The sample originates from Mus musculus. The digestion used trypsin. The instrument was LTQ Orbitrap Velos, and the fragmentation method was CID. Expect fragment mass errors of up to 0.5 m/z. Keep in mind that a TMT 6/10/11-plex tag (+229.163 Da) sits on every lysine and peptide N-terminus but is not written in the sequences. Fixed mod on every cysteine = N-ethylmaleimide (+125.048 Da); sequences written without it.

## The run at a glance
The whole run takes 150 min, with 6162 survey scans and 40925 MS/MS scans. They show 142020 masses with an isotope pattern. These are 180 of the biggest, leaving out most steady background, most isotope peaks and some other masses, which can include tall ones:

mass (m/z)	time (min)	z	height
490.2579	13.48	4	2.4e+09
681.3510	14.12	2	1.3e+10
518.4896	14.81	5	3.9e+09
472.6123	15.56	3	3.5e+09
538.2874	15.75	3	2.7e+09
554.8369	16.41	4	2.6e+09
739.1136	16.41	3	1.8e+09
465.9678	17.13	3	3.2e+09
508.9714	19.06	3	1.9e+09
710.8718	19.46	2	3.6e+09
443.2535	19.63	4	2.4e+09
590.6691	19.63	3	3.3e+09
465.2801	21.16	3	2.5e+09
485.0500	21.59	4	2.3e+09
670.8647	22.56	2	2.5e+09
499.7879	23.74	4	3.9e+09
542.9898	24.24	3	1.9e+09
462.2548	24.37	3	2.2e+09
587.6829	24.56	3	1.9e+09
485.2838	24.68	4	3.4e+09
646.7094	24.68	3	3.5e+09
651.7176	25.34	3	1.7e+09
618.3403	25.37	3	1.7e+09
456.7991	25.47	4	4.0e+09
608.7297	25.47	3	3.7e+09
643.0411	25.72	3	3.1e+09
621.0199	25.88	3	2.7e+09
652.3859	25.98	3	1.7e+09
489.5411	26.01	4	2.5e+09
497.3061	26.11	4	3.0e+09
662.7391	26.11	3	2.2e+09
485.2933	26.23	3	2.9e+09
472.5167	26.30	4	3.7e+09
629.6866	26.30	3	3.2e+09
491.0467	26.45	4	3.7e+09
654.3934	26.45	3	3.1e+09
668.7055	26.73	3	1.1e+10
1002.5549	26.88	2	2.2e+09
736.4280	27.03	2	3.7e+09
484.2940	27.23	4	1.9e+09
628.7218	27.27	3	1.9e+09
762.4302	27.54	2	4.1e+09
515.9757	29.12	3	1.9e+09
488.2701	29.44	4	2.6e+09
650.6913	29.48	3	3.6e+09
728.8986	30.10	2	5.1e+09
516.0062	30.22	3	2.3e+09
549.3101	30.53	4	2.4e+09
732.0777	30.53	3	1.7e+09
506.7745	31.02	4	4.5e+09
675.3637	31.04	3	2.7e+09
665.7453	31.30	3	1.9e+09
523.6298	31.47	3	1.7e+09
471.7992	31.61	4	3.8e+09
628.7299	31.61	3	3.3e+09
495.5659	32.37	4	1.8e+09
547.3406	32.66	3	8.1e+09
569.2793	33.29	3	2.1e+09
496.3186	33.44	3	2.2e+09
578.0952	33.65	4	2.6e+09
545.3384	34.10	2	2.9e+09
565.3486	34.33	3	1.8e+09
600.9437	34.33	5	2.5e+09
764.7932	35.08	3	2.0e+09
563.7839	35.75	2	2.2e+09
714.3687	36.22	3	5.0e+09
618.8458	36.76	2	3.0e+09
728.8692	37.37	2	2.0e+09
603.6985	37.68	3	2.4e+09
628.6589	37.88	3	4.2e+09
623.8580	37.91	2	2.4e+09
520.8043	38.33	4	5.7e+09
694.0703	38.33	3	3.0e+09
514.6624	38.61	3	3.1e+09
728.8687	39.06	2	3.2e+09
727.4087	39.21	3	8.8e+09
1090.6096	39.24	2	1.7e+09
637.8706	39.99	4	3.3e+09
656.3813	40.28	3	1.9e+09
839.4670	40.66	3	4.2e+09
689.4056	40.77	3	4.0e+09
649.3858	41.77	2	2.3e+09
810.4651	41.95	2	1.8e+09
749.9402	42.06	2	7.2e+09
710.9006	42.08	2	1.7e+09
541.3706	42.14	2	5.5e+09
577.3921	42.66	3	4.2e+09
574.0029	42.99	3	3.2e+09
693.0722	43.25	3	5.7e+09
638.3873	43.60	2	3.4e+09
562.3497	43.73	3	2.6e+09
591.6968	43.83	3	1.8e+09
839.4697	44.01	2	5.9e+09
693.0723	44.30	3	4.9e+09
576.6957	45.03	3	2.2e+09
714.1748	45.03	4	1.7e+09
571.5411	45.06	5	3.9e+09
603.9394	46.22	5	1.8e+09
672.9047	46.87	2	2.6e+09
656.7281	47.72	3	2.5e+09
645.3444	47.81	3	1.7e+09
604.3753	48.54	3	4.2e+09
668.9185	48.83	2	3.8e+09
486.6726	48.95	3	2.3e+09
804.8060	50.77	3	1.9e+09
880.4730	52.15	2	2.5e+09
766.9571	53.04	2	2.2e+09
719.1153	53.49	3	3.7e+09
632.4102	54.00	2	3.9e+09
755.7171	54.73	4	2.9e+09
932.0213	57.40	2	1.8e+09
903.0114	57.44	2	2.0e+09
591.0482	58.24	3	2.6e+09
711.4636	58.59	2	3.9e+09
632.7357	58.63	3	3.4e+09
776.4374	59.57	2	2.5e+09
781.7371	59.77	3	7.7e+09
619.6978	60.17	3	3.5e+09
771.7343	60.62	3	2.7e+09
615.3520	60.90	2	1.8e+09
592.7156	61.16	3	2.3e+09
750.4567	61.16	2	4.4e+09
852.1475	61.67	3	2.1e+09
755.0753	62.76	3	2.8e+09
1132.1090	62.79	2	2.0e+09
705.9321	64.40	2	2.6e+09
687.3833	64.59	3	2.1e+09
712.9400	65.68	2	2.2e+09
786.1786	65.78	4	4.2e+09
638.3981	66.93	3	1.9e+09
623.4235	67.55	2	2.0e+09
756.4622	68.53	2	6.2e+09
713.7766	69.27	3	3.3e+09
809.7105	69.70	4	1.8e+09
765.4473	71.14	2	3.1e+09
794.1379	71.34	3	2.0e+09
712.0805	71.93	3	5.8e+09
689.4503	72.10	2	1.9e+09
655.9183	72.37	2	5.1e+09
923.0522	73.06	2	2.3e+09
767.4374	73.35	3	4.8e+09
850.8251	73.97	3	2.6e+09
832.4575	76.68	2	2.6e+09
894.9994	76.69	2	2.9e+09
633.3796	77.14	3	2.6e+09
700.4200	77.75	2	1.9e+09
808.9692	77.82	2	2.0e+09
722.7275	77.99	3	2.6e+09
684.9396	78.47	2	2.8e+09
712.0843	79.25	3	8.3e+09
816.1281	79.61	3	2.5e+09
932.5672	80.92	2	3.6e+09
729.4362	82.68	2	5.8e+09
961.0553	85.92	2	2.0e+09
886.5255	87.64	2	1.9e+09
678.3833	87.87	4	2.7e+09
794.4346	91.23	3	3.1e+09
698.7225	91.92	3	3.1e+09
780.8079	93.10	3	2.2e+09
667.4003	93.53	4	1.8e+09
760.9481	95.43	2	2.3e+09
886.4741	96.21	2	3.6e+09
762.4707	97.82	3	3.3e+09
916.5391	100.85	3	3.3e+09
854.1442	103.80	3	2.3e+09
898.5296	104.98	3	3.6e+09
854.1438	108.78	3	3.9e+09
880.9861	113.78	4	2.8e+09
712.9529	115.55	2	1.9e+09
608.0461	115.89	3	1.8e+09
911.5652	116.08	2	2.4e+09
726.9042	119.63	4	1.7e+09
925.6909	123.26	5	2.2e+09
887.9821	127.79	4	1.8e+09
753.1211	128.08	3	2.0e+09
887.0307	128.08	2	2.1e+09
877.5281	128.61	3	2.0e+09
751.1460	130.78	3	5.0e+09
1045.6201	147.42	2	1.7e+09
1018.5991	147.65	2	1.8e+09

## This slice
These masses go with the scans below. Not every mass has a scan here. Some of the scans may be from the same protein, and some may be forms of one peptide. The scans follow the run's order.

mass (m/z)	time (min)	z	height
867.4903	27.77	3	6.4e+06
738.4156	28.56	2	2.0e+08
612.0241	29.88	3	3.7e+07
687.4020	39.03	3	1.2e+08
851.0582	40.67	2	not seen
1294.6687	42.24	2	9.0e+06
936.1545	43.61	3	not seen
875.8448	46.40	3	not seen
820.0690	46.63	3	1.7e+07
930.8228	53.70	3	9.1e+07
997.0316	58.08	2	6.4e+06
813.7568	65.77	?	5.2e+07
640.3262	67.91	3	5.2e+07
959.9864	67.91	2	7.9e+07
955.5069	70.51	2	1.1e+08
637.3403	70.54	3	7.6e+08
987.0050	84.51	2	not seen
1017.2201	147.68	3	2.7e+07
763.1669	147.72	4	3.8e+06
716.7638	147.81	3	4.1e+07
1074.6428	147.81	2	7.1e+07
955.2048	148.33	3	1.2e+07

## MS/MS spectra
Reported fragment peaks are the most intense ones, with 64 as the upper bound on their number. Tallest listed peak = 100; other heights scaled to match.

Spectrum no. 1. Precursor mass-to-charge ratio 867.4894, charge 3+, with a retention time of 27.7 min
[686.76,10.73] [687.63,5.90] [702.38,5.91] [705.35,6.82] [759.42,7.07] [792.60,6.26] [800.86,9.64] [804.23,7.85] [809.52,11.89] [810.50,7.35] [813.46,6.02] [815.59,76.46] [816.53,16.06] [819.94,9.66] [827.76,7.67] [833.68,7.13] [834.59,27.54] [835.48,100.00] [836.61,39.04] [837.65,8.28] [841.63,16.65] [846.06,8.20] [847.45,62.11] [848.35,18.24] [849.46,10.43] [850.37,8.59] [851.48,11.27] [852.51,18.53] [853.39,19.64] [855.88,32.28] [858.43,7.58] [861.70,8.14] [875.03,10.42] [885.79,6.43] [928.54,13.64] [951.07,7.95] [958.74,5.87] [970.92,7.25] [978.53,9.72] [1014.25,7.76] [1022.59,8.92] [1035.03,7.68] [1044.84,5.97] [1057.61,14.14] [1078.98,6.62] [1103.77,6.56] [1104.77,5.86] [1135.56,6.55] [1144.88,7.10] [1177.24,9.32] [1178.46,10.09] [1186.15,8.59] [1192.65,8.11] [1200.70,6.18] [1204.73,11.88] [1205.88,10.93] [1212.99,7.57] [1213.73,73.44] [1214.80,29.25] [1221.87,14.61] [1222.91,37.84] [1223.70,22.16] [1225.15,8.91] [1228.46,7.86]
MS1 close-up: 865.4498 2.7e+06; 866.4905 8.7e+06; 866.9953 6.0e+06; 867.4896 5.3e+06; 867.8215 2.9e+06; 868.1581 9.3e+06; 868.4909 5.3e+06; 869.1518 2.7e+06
First choice: SGLSAGPENGELSKEELIRR (almost certain)
From: Signal recognition particle receptor subunit alpha (Srpra, Q9DBG7)
Ions assigned:
y6	815.59
y15++	978.53
y17++	1057.61
b6	702.38
b8	928.54
b16++	1022.59
b19++	1213.73
parent-H2O+++	861.70
y6 iso1	816.53

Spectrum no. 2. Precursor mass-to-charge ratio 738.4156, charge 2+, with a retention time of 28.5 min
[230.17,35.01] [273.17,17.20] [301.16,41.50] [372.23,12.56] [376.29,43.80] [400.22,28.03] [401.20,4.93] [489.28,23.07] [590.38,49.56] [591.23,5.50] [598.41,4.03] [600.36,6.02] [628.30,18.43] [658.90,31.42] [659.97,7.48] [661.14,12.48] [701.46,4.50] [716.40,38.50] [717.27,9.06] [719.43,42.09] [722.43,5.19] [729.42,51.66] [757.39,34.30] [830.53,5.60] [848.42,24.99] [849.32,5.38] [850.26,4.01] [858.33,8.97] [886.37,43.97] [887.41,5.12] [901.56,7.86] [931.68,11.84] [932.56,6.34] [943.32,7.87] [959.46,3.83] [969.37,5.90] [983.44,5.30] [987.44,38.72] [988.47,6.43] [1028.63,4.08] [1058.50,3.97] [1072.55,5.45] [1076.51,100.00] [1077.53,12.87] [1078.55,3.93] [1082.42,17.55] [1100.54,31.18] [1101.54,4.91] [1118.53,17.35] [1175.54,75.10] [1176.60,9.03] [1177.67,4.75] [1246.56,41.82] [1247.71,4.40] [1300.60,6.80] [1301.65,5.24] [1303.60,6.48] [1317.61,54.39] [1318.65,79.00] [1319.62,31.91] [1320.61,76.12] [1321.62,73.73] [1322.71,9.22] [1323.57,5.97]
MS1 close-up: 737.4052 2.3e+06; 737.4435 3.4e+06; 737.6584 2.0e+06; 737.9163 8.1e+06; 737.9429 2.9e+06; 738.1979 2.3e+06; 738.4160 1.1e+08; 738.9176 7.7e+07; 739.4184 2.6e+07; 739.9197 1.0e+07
First choice: AVCEETLK (almost certain)
From: Citramalyl-CoA lyase, mitochondrial (Clybl, Q8R4N0)
Ions assigned:
y1	376.29
y2	489.28
y3	590.38
y4	719.43
y5	848.42
y6	1076.51
y7	1175.54
b1	301.16
b2	400.22
b3	628.30
b4	757.39
b5	886.37
b6	987.44
b7	1100.54
y4-H2O	701.46
y5-H2O	830.53
y6-H2O	1058.50
b6-H2O	969.37
b7-H2O	1082.42
a1	273.17
a2	372.23
a3	600.36
a5	858.33
a6	959.46
a7	1072.55
parent-H2O++	729.42
b2 iso1	401.20
y3 iso1	591.23
y5 iso1	849.32
b5 iso1	887.41
b6 iso1	988.47
y6 iso1	1077.53
b7 iso1	1101.54
y7 iso1	1176.60

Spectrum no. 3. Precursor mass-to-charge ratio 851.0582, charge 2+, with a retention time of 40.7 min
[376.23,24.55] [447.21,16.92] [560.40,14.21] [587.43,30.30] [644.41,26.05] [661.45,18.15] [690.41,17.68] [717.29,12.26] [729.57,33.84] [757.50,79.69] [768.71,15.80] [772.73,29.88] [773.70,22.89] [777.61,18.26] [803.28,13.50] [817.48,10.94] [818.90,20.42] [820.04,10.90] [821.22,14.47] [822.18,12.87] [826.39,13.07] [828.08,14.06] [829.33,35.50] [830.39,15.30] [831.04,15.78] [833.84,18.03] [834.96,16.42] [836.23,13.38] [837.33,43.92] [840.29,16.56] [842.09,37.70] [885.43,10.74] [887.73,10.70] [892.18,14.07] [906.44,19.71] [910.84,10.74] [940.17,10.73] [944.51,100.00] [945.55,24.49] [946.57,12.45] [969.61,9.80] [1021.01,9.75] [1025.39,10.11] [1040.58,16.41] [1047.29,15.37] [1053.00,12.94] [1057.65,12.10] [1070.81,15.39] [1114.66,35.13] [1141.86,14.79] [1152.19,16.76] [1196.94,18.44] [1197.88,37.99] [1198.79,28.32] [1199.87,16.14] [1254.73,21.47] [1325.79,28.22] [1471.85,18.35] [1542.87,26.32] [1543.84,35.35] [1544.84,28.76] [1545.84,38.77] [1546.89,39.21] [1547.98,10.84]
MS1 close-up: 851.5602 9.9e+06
First choice: KGLPWTLAK (almost certain)
From: Oxaloacetate tautomerase FAHD1, mitochondrial (Fahd1, Q8R0F8)
Ions assigned:
y1	376.23
y2	447.21
y3	560.40
y4	661.45
y6	944.51
y7	1057.65
y8	1114.66
b1	587.43
b2	644.41
b3	757.50
b5	1040.58
b7	1254.73
b8	1325.79
a3	729.57
parent-H2O++	842.09
y6 iso1	945.55

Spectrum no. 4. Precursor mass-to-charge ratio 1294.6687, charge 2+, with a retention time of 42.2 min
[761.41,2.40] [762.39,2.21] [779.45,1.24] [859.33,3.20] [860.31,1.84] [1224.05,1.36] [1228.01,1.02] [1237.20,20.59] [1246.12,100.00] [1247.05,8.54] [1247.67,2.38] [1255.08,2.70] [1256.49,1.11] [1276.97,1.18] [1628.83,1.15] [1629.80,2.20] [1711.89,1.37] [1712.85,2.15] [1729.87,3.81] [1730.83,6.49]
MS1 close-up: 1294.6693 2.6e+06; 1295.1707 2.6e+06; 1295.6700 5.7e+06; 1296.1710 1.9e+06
First choice: KGSPVSEIGWETPPPES(ph)PR (about even)
From: Beta-1-syntrophin (Sntb1, Q99L88), if the peptide is right
Ions assigned:
y7	859.33
b11	1628.83
b12	1729.87
y7-H3PO4	761.41
b12-H2O	1711.89
b12-NH3	1712.85
parent-H3PO4++	1246.12
y7 iso1	860.31

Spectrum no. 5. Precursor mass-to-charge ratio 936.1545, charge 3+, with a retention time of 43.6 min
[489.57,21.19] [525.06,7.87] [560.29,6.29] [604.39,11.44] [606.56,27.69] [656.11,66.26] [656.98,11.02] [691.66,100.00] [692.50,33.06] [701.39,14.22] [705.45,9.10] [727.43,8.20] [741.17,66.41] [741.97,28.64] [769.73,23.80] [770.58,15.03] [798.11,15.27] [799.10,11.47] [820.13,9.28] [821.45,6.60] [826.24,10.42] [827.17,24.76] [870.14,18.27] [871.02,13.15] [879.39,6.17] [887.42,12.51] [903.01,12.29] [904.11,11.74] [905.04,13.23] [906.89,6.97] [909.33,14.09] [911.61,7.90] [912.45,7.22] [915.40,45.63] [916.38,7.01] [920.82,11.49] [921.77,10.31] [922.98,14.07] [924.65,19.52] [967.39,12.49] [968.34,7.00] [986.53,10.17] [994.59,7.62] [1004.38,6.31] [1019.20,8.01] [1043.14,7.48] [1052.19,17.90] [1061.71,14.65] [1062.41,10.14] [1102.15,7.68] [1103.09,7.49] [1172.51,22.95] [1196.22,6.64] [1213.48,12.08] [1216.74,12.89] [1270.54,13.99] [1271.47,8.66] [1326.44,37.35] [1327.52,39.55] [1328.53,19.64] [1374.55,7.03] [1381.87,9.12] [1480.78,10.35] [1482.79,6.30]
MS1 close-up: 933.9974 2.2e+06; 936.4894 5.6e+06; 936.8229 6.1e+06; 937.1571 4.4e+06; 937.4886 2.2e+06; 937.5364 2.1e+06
First choice: KGAFDAYVAVGGGSTM(ox)DTCK (almost certain)
From: Hydroxyacid-oxoacid transhydrogenase, mitochondrial (Adhfe1, Q8R0N6)
Ions assigned:
y2	604.39
y3	705.45
y5	967.39
y10	1326.44
y15++	915.40
b5++	489.57
b6++	525.06
b7++	606.56
b8++	656.11
b9	1381.87
b9++	691.66
b10	1480.78
b10++	741.17
b11++	769.73
b12++	798.11
b14++	870.14
b15++	920.82
b15-H2O++	911.61
y5 iso1	968.34

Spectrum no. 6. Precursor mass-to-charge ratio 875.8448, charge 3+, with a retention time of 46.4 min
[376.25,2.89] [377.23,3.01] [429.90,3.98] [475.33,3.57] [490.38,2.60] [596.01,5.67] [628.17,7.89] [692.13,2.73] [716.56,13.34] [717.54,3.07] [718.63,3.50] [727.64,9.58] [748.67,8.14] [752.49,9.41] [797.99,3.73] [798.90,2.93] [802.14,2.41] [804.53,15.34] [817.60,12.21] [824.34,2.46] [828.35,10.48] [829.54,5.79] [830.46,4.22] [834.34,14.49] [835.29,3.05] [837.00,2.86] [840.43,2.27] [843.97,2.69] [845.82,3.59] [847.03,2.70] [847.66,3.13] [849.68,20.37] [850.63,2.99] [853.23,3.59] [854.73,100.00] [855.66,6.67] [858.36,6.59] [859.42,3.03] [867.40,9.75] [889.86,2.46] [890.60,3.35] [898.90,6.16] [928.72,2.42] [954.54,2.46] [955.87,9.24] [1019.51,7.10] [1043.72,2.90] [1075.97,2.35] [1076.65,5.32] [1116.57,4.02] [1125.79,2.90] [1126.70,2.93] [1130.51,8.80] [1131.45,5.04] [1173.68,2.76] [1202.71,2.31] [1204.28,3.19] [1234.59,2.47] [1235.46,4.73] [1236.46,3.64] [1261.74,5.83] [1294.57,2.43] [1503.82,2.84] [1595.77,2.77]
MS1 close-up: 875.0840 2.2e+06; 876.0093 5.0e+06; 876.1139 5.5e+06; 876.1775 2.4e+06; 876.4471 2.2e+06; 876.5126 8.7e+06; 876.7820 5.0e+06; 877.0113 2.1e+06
First choice: VGKDHTLEDEDVIQIVK (almost certain)
From: Developmentally-regulated GTP-binding protein 1 (Drg1, P32233)
Ions assigned:
y1	376.25
y2	475.33
y4	716.56
y6	928.72
y7	1043.72
b4++	429.90
b9++	727.64
b11++	849.68
b12++	898.90
b13++	955.87
b14++	1019.51
b15++	1075.97
b16++	1125.79
y4 iso1	717.54

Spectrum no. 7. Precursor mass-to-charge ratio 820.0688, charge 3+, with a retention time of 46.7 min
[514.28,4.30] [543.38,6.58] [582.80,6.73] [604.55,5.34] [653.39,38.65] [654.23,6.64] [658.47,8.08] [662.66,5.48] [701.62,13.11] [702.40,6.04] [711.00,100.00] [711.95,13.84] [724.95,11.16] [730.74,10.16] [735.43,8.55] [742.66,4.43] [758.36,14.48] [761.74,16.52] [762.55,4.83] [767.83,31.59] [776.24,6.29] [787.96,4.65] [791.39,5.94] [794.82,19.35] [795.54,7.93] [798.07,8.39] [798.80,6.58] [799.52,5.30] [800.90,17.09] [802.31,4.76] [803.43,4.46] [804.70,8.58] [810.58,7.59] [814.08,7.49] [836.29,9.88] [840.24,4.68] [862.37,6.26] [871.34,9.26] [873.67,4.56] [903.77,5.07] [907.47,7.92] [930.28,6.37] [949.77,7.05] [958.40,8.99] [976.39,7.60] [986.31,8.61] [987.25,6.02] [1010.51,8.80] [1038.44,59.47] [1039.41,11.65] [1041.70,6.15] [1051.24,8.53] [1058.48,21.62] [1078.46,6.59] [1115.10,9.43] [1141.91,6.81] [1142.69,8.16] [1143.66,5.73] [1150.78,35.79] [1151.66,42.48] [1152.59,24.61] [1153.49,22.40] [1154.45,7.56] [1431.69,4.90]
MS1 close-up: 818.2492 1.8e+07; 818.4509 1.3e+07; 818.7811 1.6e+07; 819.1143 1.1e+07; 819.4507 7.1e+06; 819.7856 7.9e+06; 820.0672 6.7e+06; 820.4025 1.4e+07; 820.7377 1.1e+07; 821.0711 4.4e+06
First choice: LAEQAERYDDMATCMK (almost certain)
From: 14-3-3 protein theta (Ywhaq, P68254)
Ions assigned:
y3	735.43
y4	836.29
y5	907.47
y6	1038.44
y9	1431.69
y10++	794.82
y13++	958.40
y15++	1058.48
b3	543.38
b6	871.34
b7++	514.28
b9++	653.39
b10++	711.00
b11++	776.24
b13++	862.37
b14++	976.39
b7-NH3	1010.51
b11-H2O++ or b11-NH3++	767.83
y6 iso1	1039.41

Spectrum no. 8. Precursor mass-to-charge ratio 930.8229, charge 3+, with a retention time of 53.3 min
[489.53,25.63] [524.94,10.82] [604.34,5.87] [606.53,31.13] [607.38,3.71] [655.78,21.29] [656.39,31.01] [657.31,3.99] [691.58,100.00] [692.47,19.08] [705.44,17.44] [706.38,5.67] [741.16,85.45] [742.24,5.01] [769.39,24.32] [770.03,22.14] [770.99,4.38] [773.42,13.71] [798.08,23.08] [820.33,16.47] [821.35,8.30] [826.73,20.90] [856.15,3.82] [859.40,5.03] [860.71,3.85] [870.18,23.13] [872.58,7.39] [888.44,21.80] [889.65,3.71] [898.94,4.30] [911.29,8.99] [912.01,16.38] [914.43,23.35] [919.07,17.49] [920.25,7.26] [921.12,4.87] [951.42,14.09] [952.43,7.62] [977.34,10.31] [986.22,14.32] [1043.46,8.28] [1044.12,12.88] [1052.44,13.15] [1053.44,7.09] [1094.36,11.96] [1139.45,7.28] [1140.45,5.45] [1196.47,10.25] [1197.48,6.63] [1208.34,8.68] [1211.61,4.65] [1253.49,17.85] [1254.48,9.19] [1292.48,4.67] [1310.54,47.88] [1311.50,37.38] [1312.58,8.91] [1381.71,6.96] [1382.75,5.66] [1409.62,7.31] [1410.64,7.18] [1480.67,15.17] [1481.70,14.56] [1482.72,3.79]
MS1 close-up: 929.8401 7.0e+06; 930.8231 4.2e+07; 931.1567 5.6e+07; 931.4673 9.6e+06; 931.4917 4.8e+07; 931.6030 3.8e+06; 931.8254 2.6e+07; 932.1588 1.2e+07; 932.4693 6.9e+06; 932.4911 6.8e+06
Against scan 5, the neutral mass is about 15.99 Da lighter. Recurring here: that scan's b6++, b7++, b9, b9++, b11++, b12++, b14++ and y2. Shifted by that mass: that scan's y5 to 951.42, y10 to 1310.54.
First choice: KGAFDAYVAVGGGSTMDTCK (almost certain)
From: Hydroxyacid-oxoacid transhydrogenase, mitochondrial (Adhfe1, Q8R0N6)
Ions assigned:
y2	604.34
y4	820.33
y5	951.42
y6	1052.44
y7	1139.45
y8	1196.47
y9	1253.49
y10	1310.54
y11	1409.62
y12	1480.67
b5++	489.53
b6++	524.94
b7	1211.61
b7++	606.53
b9	1381.71
b9++	691.58
b11++	769.39
b12++	798.08
b13++	826.73
b14++	870.18
b16++	986.22
b17++	1043.46
b19++	1208.34
y10-H2O	1292.48
y10++ or b8++	655.78
y11++ or y3	705.44
b10++ or y12++	741.16
y4 iso1	821.35
y5 iso1	952.43
y6 iso1	1053.44
y7 iso1	1140.45
y8 iso1	1197.48
y9 iso1	1254.48
y10 iso1	1311.50
b9 iso1	1382.75
y11 iso1	1410.64
y12 iso1	1481.70

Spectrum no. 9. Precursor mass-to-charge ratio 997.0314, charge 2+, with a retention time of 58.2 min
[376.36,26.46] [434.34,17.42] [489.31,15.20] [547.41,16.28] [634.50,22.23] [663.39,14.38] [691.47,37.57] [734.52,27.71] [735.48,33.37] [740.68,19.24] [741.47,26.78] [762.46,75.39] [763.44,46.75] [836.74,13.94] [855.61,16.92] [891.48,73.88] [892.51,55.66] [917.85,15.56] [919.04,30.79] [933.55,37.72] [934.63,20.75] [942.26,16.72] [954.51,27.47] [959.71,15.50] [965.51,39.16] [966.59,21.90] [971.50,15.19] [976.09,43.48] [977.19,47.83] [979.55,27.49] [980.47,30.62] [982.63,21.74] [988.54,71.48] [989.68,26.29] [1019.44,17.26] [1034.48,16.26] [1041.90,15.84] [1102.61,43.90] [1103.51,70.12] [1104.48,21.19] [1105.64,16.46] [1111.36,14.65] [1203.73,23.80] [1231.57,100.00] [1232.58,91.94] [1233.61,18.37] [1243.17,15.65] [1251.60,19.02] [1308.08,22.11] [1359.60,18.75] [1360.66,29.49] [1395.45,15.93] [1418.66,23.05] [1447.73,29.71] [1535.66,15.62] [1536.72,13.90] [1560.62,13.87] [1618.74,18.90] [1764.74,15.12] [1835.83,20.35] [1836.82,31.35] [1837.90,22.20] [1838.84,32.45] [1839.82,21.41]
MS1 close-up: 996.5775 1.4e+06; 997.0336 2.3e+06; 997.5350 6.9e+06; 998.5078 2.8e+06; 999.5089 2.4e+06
First choice: GFLSGAPQDCSSLK (almost certain)
From: Receptor-interacting serine/threonine-protein kinase 2 (Ripk2, P58801)
Ions assigned:
y1	376.36
y2	489.31
y5	891.48
y8	1231.57
y10	1359.60
b2	434.34
b3	547.41
b4	634.50
b5	691.47
b6	762.46
b9	1102.61
a6	734.52
y4 or a5	663.39
b6 iso1	763.44
y8 iso1	1232.58

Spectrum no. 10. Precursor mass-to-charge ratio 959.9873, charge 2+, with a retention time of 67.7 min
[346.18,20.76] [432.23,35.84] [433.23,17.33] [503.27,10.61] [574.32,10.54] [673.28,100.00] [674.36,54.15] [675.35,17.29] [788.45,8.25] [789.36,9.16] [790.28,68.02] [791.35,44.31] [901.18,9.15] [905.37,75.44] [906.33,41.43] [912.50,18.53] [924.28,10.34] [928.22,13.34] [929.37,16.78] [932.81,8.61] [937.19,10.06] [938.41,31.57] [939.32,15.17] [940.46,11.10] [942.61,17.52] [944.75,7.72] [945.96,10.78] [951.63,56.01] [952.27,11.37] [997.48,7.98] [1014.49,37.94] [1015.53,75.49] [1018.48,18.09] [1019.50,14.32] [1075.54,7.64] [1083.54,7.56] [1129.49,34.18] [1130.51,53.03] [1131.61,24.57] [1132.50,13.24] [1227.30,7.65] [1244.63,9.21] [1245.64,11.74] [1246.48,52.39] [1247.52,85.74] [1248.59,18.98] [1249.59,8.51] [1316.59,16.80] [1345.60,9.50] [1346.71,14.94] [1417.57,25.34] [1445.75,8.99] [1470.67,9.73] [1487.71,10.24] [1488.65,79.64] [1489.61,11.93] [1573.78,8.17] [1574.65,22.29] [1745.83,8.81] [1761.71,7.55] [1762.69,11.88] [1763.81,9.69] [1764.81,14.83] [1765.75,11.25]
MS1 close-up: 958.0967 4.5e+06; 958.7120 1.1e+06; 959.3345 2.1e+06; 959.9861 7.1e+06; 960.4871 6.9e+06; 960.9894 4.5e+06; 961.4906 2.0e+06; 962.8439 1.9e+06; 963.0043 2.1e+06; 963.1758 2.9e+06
First choice: SDATADDLIDVVEGNR (almost certain)
From: Developmentally-regulated GTP-binding protein 1 (Drg1, P32233)
Ions assigned:
y3	346.18
y5	574.32
y6	673.28
y7	788.45
y9	1014.49
y10	1129.49
y11	1244.63
y14	1487.71
b2	432.23
b3	503.27
b5	675.35
b6	790.28
b7	905.37
b8	1018.48
b10	1246.48
b11	1345.60
b13	1573.78
y9-NH3	997.48
y14-NH3	1470.67
y6 iso1	674.36
b6 iso1	791.35
b7 iso1	906.33
b8 iso1	1019.50

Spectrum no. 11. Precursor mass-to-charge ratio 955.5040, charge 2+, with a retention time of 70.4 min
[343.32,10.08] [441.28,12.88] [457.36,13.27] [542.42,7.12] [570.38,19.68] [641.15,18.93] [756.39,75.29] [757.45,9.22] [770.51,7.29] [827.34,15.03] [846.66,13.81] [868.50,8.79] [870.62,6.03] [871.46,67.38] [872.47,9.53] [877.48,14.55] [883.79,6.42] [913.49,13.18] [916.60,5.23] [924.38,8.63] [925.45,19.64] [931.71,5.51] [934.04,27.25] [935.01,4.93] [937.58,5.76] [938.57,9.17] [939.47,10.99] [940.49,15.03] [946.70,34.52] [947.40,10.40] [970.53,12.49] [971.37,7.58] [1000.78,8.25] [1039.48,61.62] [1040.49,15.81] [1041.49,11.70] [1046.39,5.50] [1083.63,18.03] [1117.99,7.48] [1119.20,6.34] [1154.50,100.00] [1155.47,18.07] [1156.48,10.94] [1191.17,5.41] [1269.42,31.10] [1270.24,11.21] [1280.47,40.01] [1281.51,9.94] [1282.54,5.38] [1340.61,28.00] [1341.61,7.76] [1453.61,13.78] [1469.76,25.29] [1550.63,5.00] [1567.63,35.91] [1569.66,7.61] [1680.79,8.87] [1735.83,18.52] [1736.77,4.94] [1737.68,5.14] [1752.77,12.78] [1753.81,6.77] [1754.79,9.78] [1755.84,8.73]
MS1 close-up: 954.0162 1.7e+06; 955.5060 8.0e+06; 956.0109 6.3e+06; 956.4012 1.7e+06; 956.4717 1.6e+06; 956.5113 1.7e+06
First choice: INLADDVLAWEHER (almost certain)
From: BOS complex subunit NCLN (Ncln, Q8VCM8)
Ions assigned:
y3	441.28
y6	827.34
y7	940.49
y8	1039.48
y9	1154.50
y10	1269.42
y12	1453.61
y13	1567.63
b1	343.32
b2	457.36
b3	570.38
b4	641.15
b6	871.46
b7	970.53
b8	1083.63
b11	1469.76
b13	1735.83
b13++	868.50
y13-NH3	1550.63
a3	542.42
y5 or b5	756.39
y11 or b10	1340.61
parent-H2O++	946.70
b6 iso1	872.47
b7 iso1	971.37
y8 iso1	1040.49
y9 iso1	1155.47
y10 iso1	1270.24
b13 iso1	1736.77

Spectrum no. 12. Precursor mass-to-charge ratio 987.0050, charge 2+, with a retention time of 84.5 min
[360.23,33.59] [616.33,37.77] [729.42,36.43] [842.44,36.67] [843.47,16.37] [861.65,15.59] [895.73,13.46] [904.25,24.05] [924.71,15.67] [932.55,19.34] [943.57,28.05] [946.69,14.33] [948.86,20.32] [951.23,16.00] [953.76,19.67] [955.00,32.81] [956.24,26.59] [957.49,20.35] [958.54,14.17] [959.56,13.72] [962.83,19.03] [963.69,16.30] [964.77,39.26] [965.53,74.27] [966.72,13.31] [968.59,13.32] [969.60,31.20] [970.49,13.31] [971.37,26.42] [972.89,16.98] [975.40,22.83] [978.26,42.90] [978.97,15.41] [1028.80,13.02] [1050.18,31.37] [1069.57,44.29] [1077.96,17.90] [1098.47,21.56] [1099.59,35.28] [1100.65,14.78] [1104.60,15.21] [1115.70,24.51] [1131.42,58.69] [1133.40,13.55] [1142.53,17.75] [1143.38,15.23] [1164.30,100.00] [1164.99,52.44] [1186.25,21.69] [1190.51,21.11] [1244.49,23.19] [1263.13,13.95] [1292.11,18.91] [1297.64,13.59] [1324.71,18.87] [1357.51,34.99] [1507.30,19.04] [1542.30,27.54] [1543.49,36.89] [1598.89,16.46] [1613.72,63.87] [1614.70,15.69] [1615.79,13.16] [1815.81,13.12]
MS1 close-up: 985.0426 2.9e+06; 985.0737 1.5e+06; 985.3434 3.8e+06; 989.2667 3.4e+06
First choice: SLGELINICSNDGQR (almost certain)
From: ATP-binding cassette sub-family C member 5 (Abcc5, Q9R1X5)
Ions assigned:
y3	360.23
y7	904.25
y9	1131.42
y10	1244.49
y11	1357.51
y13	1543.49
b4	616.33
b5	729.42
b6	842.44
b8	1069.57
b9	1297.64
b12	1613.72
parent-H2O++	978.26
b6 iso1	843.47
b12 iso1	1614.70

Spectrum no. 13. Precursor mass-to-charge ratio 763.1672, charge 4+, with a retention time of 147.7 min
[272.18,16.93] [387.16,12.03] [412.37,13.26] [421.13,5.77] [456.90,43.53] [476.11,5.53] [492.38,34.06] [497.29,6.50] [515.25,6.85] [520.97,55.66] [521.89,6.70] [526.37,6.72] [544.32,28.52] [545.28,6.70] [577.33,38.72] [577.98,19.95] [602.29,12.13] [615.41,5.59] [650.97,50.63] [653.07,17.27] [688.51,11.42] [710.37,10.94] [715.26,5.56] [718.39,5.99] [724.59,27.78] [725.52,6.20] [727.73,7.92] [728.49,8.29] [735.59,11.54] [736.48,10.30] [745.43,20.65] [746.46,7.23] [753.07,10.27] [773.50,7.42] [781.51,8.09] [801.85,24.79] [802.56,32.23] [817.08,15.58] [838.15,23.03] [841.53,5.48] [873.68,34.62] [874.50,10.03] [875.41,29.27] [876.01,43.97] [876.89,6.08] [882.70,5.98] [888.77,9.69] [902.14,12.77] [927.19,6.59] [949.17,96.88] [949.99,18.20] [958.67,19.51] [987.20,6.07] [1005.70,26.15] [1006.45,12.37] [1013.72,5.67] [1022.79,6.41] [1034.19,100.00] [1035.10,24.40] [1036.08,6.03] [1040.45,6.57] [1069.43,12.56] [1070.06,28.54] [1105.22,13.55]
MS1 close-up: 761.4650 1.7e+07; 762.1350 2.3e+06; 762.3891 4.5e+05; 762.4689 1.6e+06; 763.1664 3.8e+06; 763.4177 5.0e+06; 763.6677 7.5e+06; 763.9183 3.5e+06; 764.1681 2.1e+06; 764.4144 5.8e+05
First choice: AGSVPSLAAGLFFGGLAGLGAYQLSQDPR (almost certain)
From: Transmembrane protein 14C (Tmem14c, Q9CQN6)
Ions assigned:
y2	272.18
y3	387.16
y4	515.25
y5	602.29
y6	715.26
y12++	653.07
y13++	688.51
y15++	773.50
y16++	801.85
y17++	875.41
y18++	949.17
y19++	1005.70
y20++	1034.19
y21++	1069.43
y22++	1105.22
b4	544.32
b6	728.49
b7	841.53
b8++	456.90
b9++	492.38
b10	1040.45
b10++	520.97
b11++	577.33
b12++	650.97
b13++	724.59
b14++	753.07
b15++	781.51
b16++	838.15
b17++	873.68
b18++	902.14
b19++	958.67
b20++	987.20
y4-H2O	497.29
b4-H2O	526.37
b6-H2O	710.37
b21-H2O++	1013.72
b4 iso1	545.28

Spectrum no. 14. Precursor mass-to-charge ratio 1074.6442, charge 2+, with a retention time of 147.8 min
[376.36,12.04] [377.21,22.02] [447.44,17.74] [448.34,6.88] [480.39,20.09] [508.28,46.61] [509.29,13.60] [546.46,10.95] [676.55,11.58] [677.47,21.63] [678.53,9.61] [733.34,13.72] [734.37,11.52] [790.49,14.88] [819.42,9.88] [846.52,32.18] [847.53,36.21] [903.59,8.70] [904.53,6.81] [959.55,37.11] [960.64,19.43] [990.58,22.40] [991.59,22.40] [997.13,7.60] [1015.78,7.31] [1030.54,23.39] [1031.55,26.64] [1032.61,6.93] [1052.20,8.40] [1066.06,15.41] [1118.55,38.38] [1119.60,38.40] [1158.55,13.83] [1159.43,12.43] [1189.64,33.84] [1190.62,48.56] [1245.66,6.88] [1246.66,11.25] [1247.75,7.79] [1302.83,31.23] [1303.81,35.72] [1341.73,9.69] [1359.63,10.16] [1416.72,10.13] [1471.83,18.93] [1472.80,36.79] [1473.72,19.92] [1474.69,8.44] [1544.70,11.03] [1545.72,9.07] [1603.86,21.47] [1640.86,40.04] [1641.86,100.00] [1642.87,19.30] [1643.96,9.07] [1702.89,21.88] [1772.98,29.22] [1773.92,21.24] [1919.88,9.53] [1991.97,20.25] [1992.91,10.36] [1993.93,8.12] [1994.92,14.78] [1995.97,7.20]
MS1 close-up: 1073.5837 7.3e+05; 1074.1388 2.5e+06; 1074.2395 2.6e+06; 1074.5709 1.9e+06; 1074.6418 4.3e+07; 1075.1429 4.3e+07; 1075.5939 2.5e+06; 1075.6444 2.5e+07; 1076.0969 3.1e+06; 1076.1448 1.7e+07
First choice: FMPAGLIAGASLLMVAK (almost certain)
From: Transmembrane protein 14C (Tmem14c, Q9CQN6)
Ions assigned:
y1	376.36
y2	447.44
y3	546.46
y4	677.47
y5	790.49
y6	903.59
y7	990.58
y9	1118.55
y10	1189.64
y11	1302.83
y13	1472.80
y15	1640.86
b1	377.21
b2	508.28
b4	676.55
b5	733.34
b6	846.52
b7	959.55
b8	1030.54
b10	1158.55
b11	1245.66
b13	1471.83
b16	1772.98
a2	480.39
y2 iso1	448.34
b2 iso1	509.29
y4 iso1	678.53
b7 iso1	960.64
b10 iso1	1159.43
y13 iso1	1473.72
b16 iso1	1773.92

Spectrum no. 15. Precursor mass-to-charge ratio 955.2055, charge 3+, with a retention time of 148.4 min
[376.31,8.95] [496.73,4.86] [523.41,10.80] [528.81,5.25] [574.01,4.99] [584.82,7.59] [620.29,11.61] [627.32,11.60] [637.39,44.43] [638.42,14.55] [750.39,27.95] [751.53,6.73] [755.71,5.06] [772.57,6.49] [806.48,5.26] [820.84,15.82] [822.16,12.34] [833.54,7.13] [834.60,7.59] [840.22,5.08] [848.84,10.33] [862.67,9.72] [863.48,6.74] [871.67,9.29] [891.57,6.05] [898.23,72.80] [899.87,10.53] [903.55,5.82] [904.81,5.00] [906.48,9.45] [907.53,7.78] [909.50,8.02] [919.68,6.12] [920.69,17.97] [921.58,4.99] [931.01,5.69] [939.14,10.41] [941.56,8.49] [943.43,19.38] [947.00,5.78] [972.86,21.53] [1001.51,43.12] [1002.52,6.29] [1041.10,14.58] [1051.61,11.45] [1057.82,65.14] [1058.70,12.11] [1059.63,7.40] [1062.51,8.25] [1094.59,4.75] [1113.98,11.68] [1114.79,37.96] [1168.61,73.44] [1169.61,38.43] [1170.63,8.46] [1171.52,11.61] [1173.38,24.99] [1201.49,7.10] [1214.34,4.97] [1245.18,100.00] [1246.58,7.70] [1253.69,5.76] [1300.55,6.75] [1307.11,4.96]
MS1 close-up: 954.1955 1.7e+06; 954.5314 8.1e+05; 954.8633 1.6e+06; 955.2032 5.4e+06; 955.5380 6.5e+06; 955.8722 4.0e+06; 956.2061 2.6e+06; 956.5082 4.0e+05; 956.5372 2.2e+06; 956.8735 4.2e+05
First choice: LEQPMNLIPFVETAMGLLNFK (highly likely)
From: Citramalyl-CoA lyase, mitochondrial (Clybl, Q8R4N0)
Ions assigned:
y1	376.31
y2	523.41
y3	637.39
y4	750.39
y6	920.69
y7	1051.61
y13++	848.84
b8	1168.61
b12++	820.84
b13++	871.67
b15++	972.86
b16++	1001.51
b17++	1057.82
b18++	1113.98
b19++	1171.52
y3-NH3	620.29
y6-NH3	903.55
b13-H2O++	862.67
b14-H2O++	898.23
y3 iso1	638.42
y4 iso1	751.53
y6 iso1	921.58
b8 iso1	1169.61

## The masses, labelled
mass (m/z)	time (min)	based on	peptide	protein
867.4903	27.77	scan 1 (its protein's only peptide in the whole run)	SGLSAGPENGELSKEELIRR	Srpra (rests on one peptide)
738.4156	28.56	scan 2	AVCEETLK	Clybl
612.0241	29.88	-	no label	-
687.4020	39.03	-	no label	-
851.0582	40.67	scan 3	KGLPWTLAK	Fahd1
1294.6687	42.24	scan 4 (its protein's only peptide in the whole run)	KGSPVSEIGWETPPPES(ph)PR (uncertain)	Sntb1, if the peptide is right (rests on one peptide)
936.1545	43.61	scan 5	KGAFDAYVAVGGGSTM(ox)DTCK	Adhfe1
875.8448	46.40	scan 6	VGKDHTLEDEDVIQIVK	Drg1
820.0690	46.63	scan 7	LAEQAERYDDMATCMK	Ywhaq
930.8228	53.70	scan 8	KGAFDAYVAVGGGSTMDTCK	Adhfe1
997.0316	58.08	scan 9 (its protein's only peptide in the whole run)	GFLSGAPQDCSSLK	Ripk2 (rests on one peptide)
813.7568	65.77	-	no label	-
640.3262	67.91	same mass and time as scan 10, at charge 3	SDATADDLIDVVEGNR	Drg1
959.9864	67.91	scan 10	SDATADDLIDVVEGNR	Drg1
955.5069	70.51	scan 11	INLADDVLAWEHER	Ncln
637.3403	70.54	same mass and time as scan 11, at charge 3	INLADDVLAWEHER	Ncln
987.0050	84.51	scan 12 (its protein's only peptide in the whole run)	SLGELINICSNDGQR	Abcc5 (rests on one peptide)
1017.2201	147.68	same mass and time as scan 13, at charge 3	AGSVPSLAAGLFFGGLAGLGAYQLSQDPR	Tmem14c
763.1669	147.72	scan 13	AGSVPSLAAGLFFGGLAGLGAYQLSQDPR	Tmem14c
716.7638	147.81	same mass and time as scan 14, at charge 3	FMPAGLIAGASLLMVAK	Tmem14c
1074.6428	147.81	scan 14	FMPAGLIAGASLLMVAK	Tmem14c
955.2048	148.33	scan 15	LEQPMNLIPFVETAMGLLNFK	Clybl

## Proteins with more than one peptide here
- Scans 2 and 15: 2 peptides of Citramalyl-CoA lyase, mitochondrial (Clybl, Q8R4N0). These scans cover residues 158-186 of its 338 residues.
- Scans 6 and 10: 2 peptides of Developmentally-regulated GTP-binding protein 1 (Drg1, P32233). These scans cover residues 223-238 and 350-366 of its 367 residues.
- Scans 13 and 14: 2 peptides of Transmembrane protein 14C (Tmem14c, Q9CQN6). These scans cover residues 33-61 and 87-103 of its 114 residues.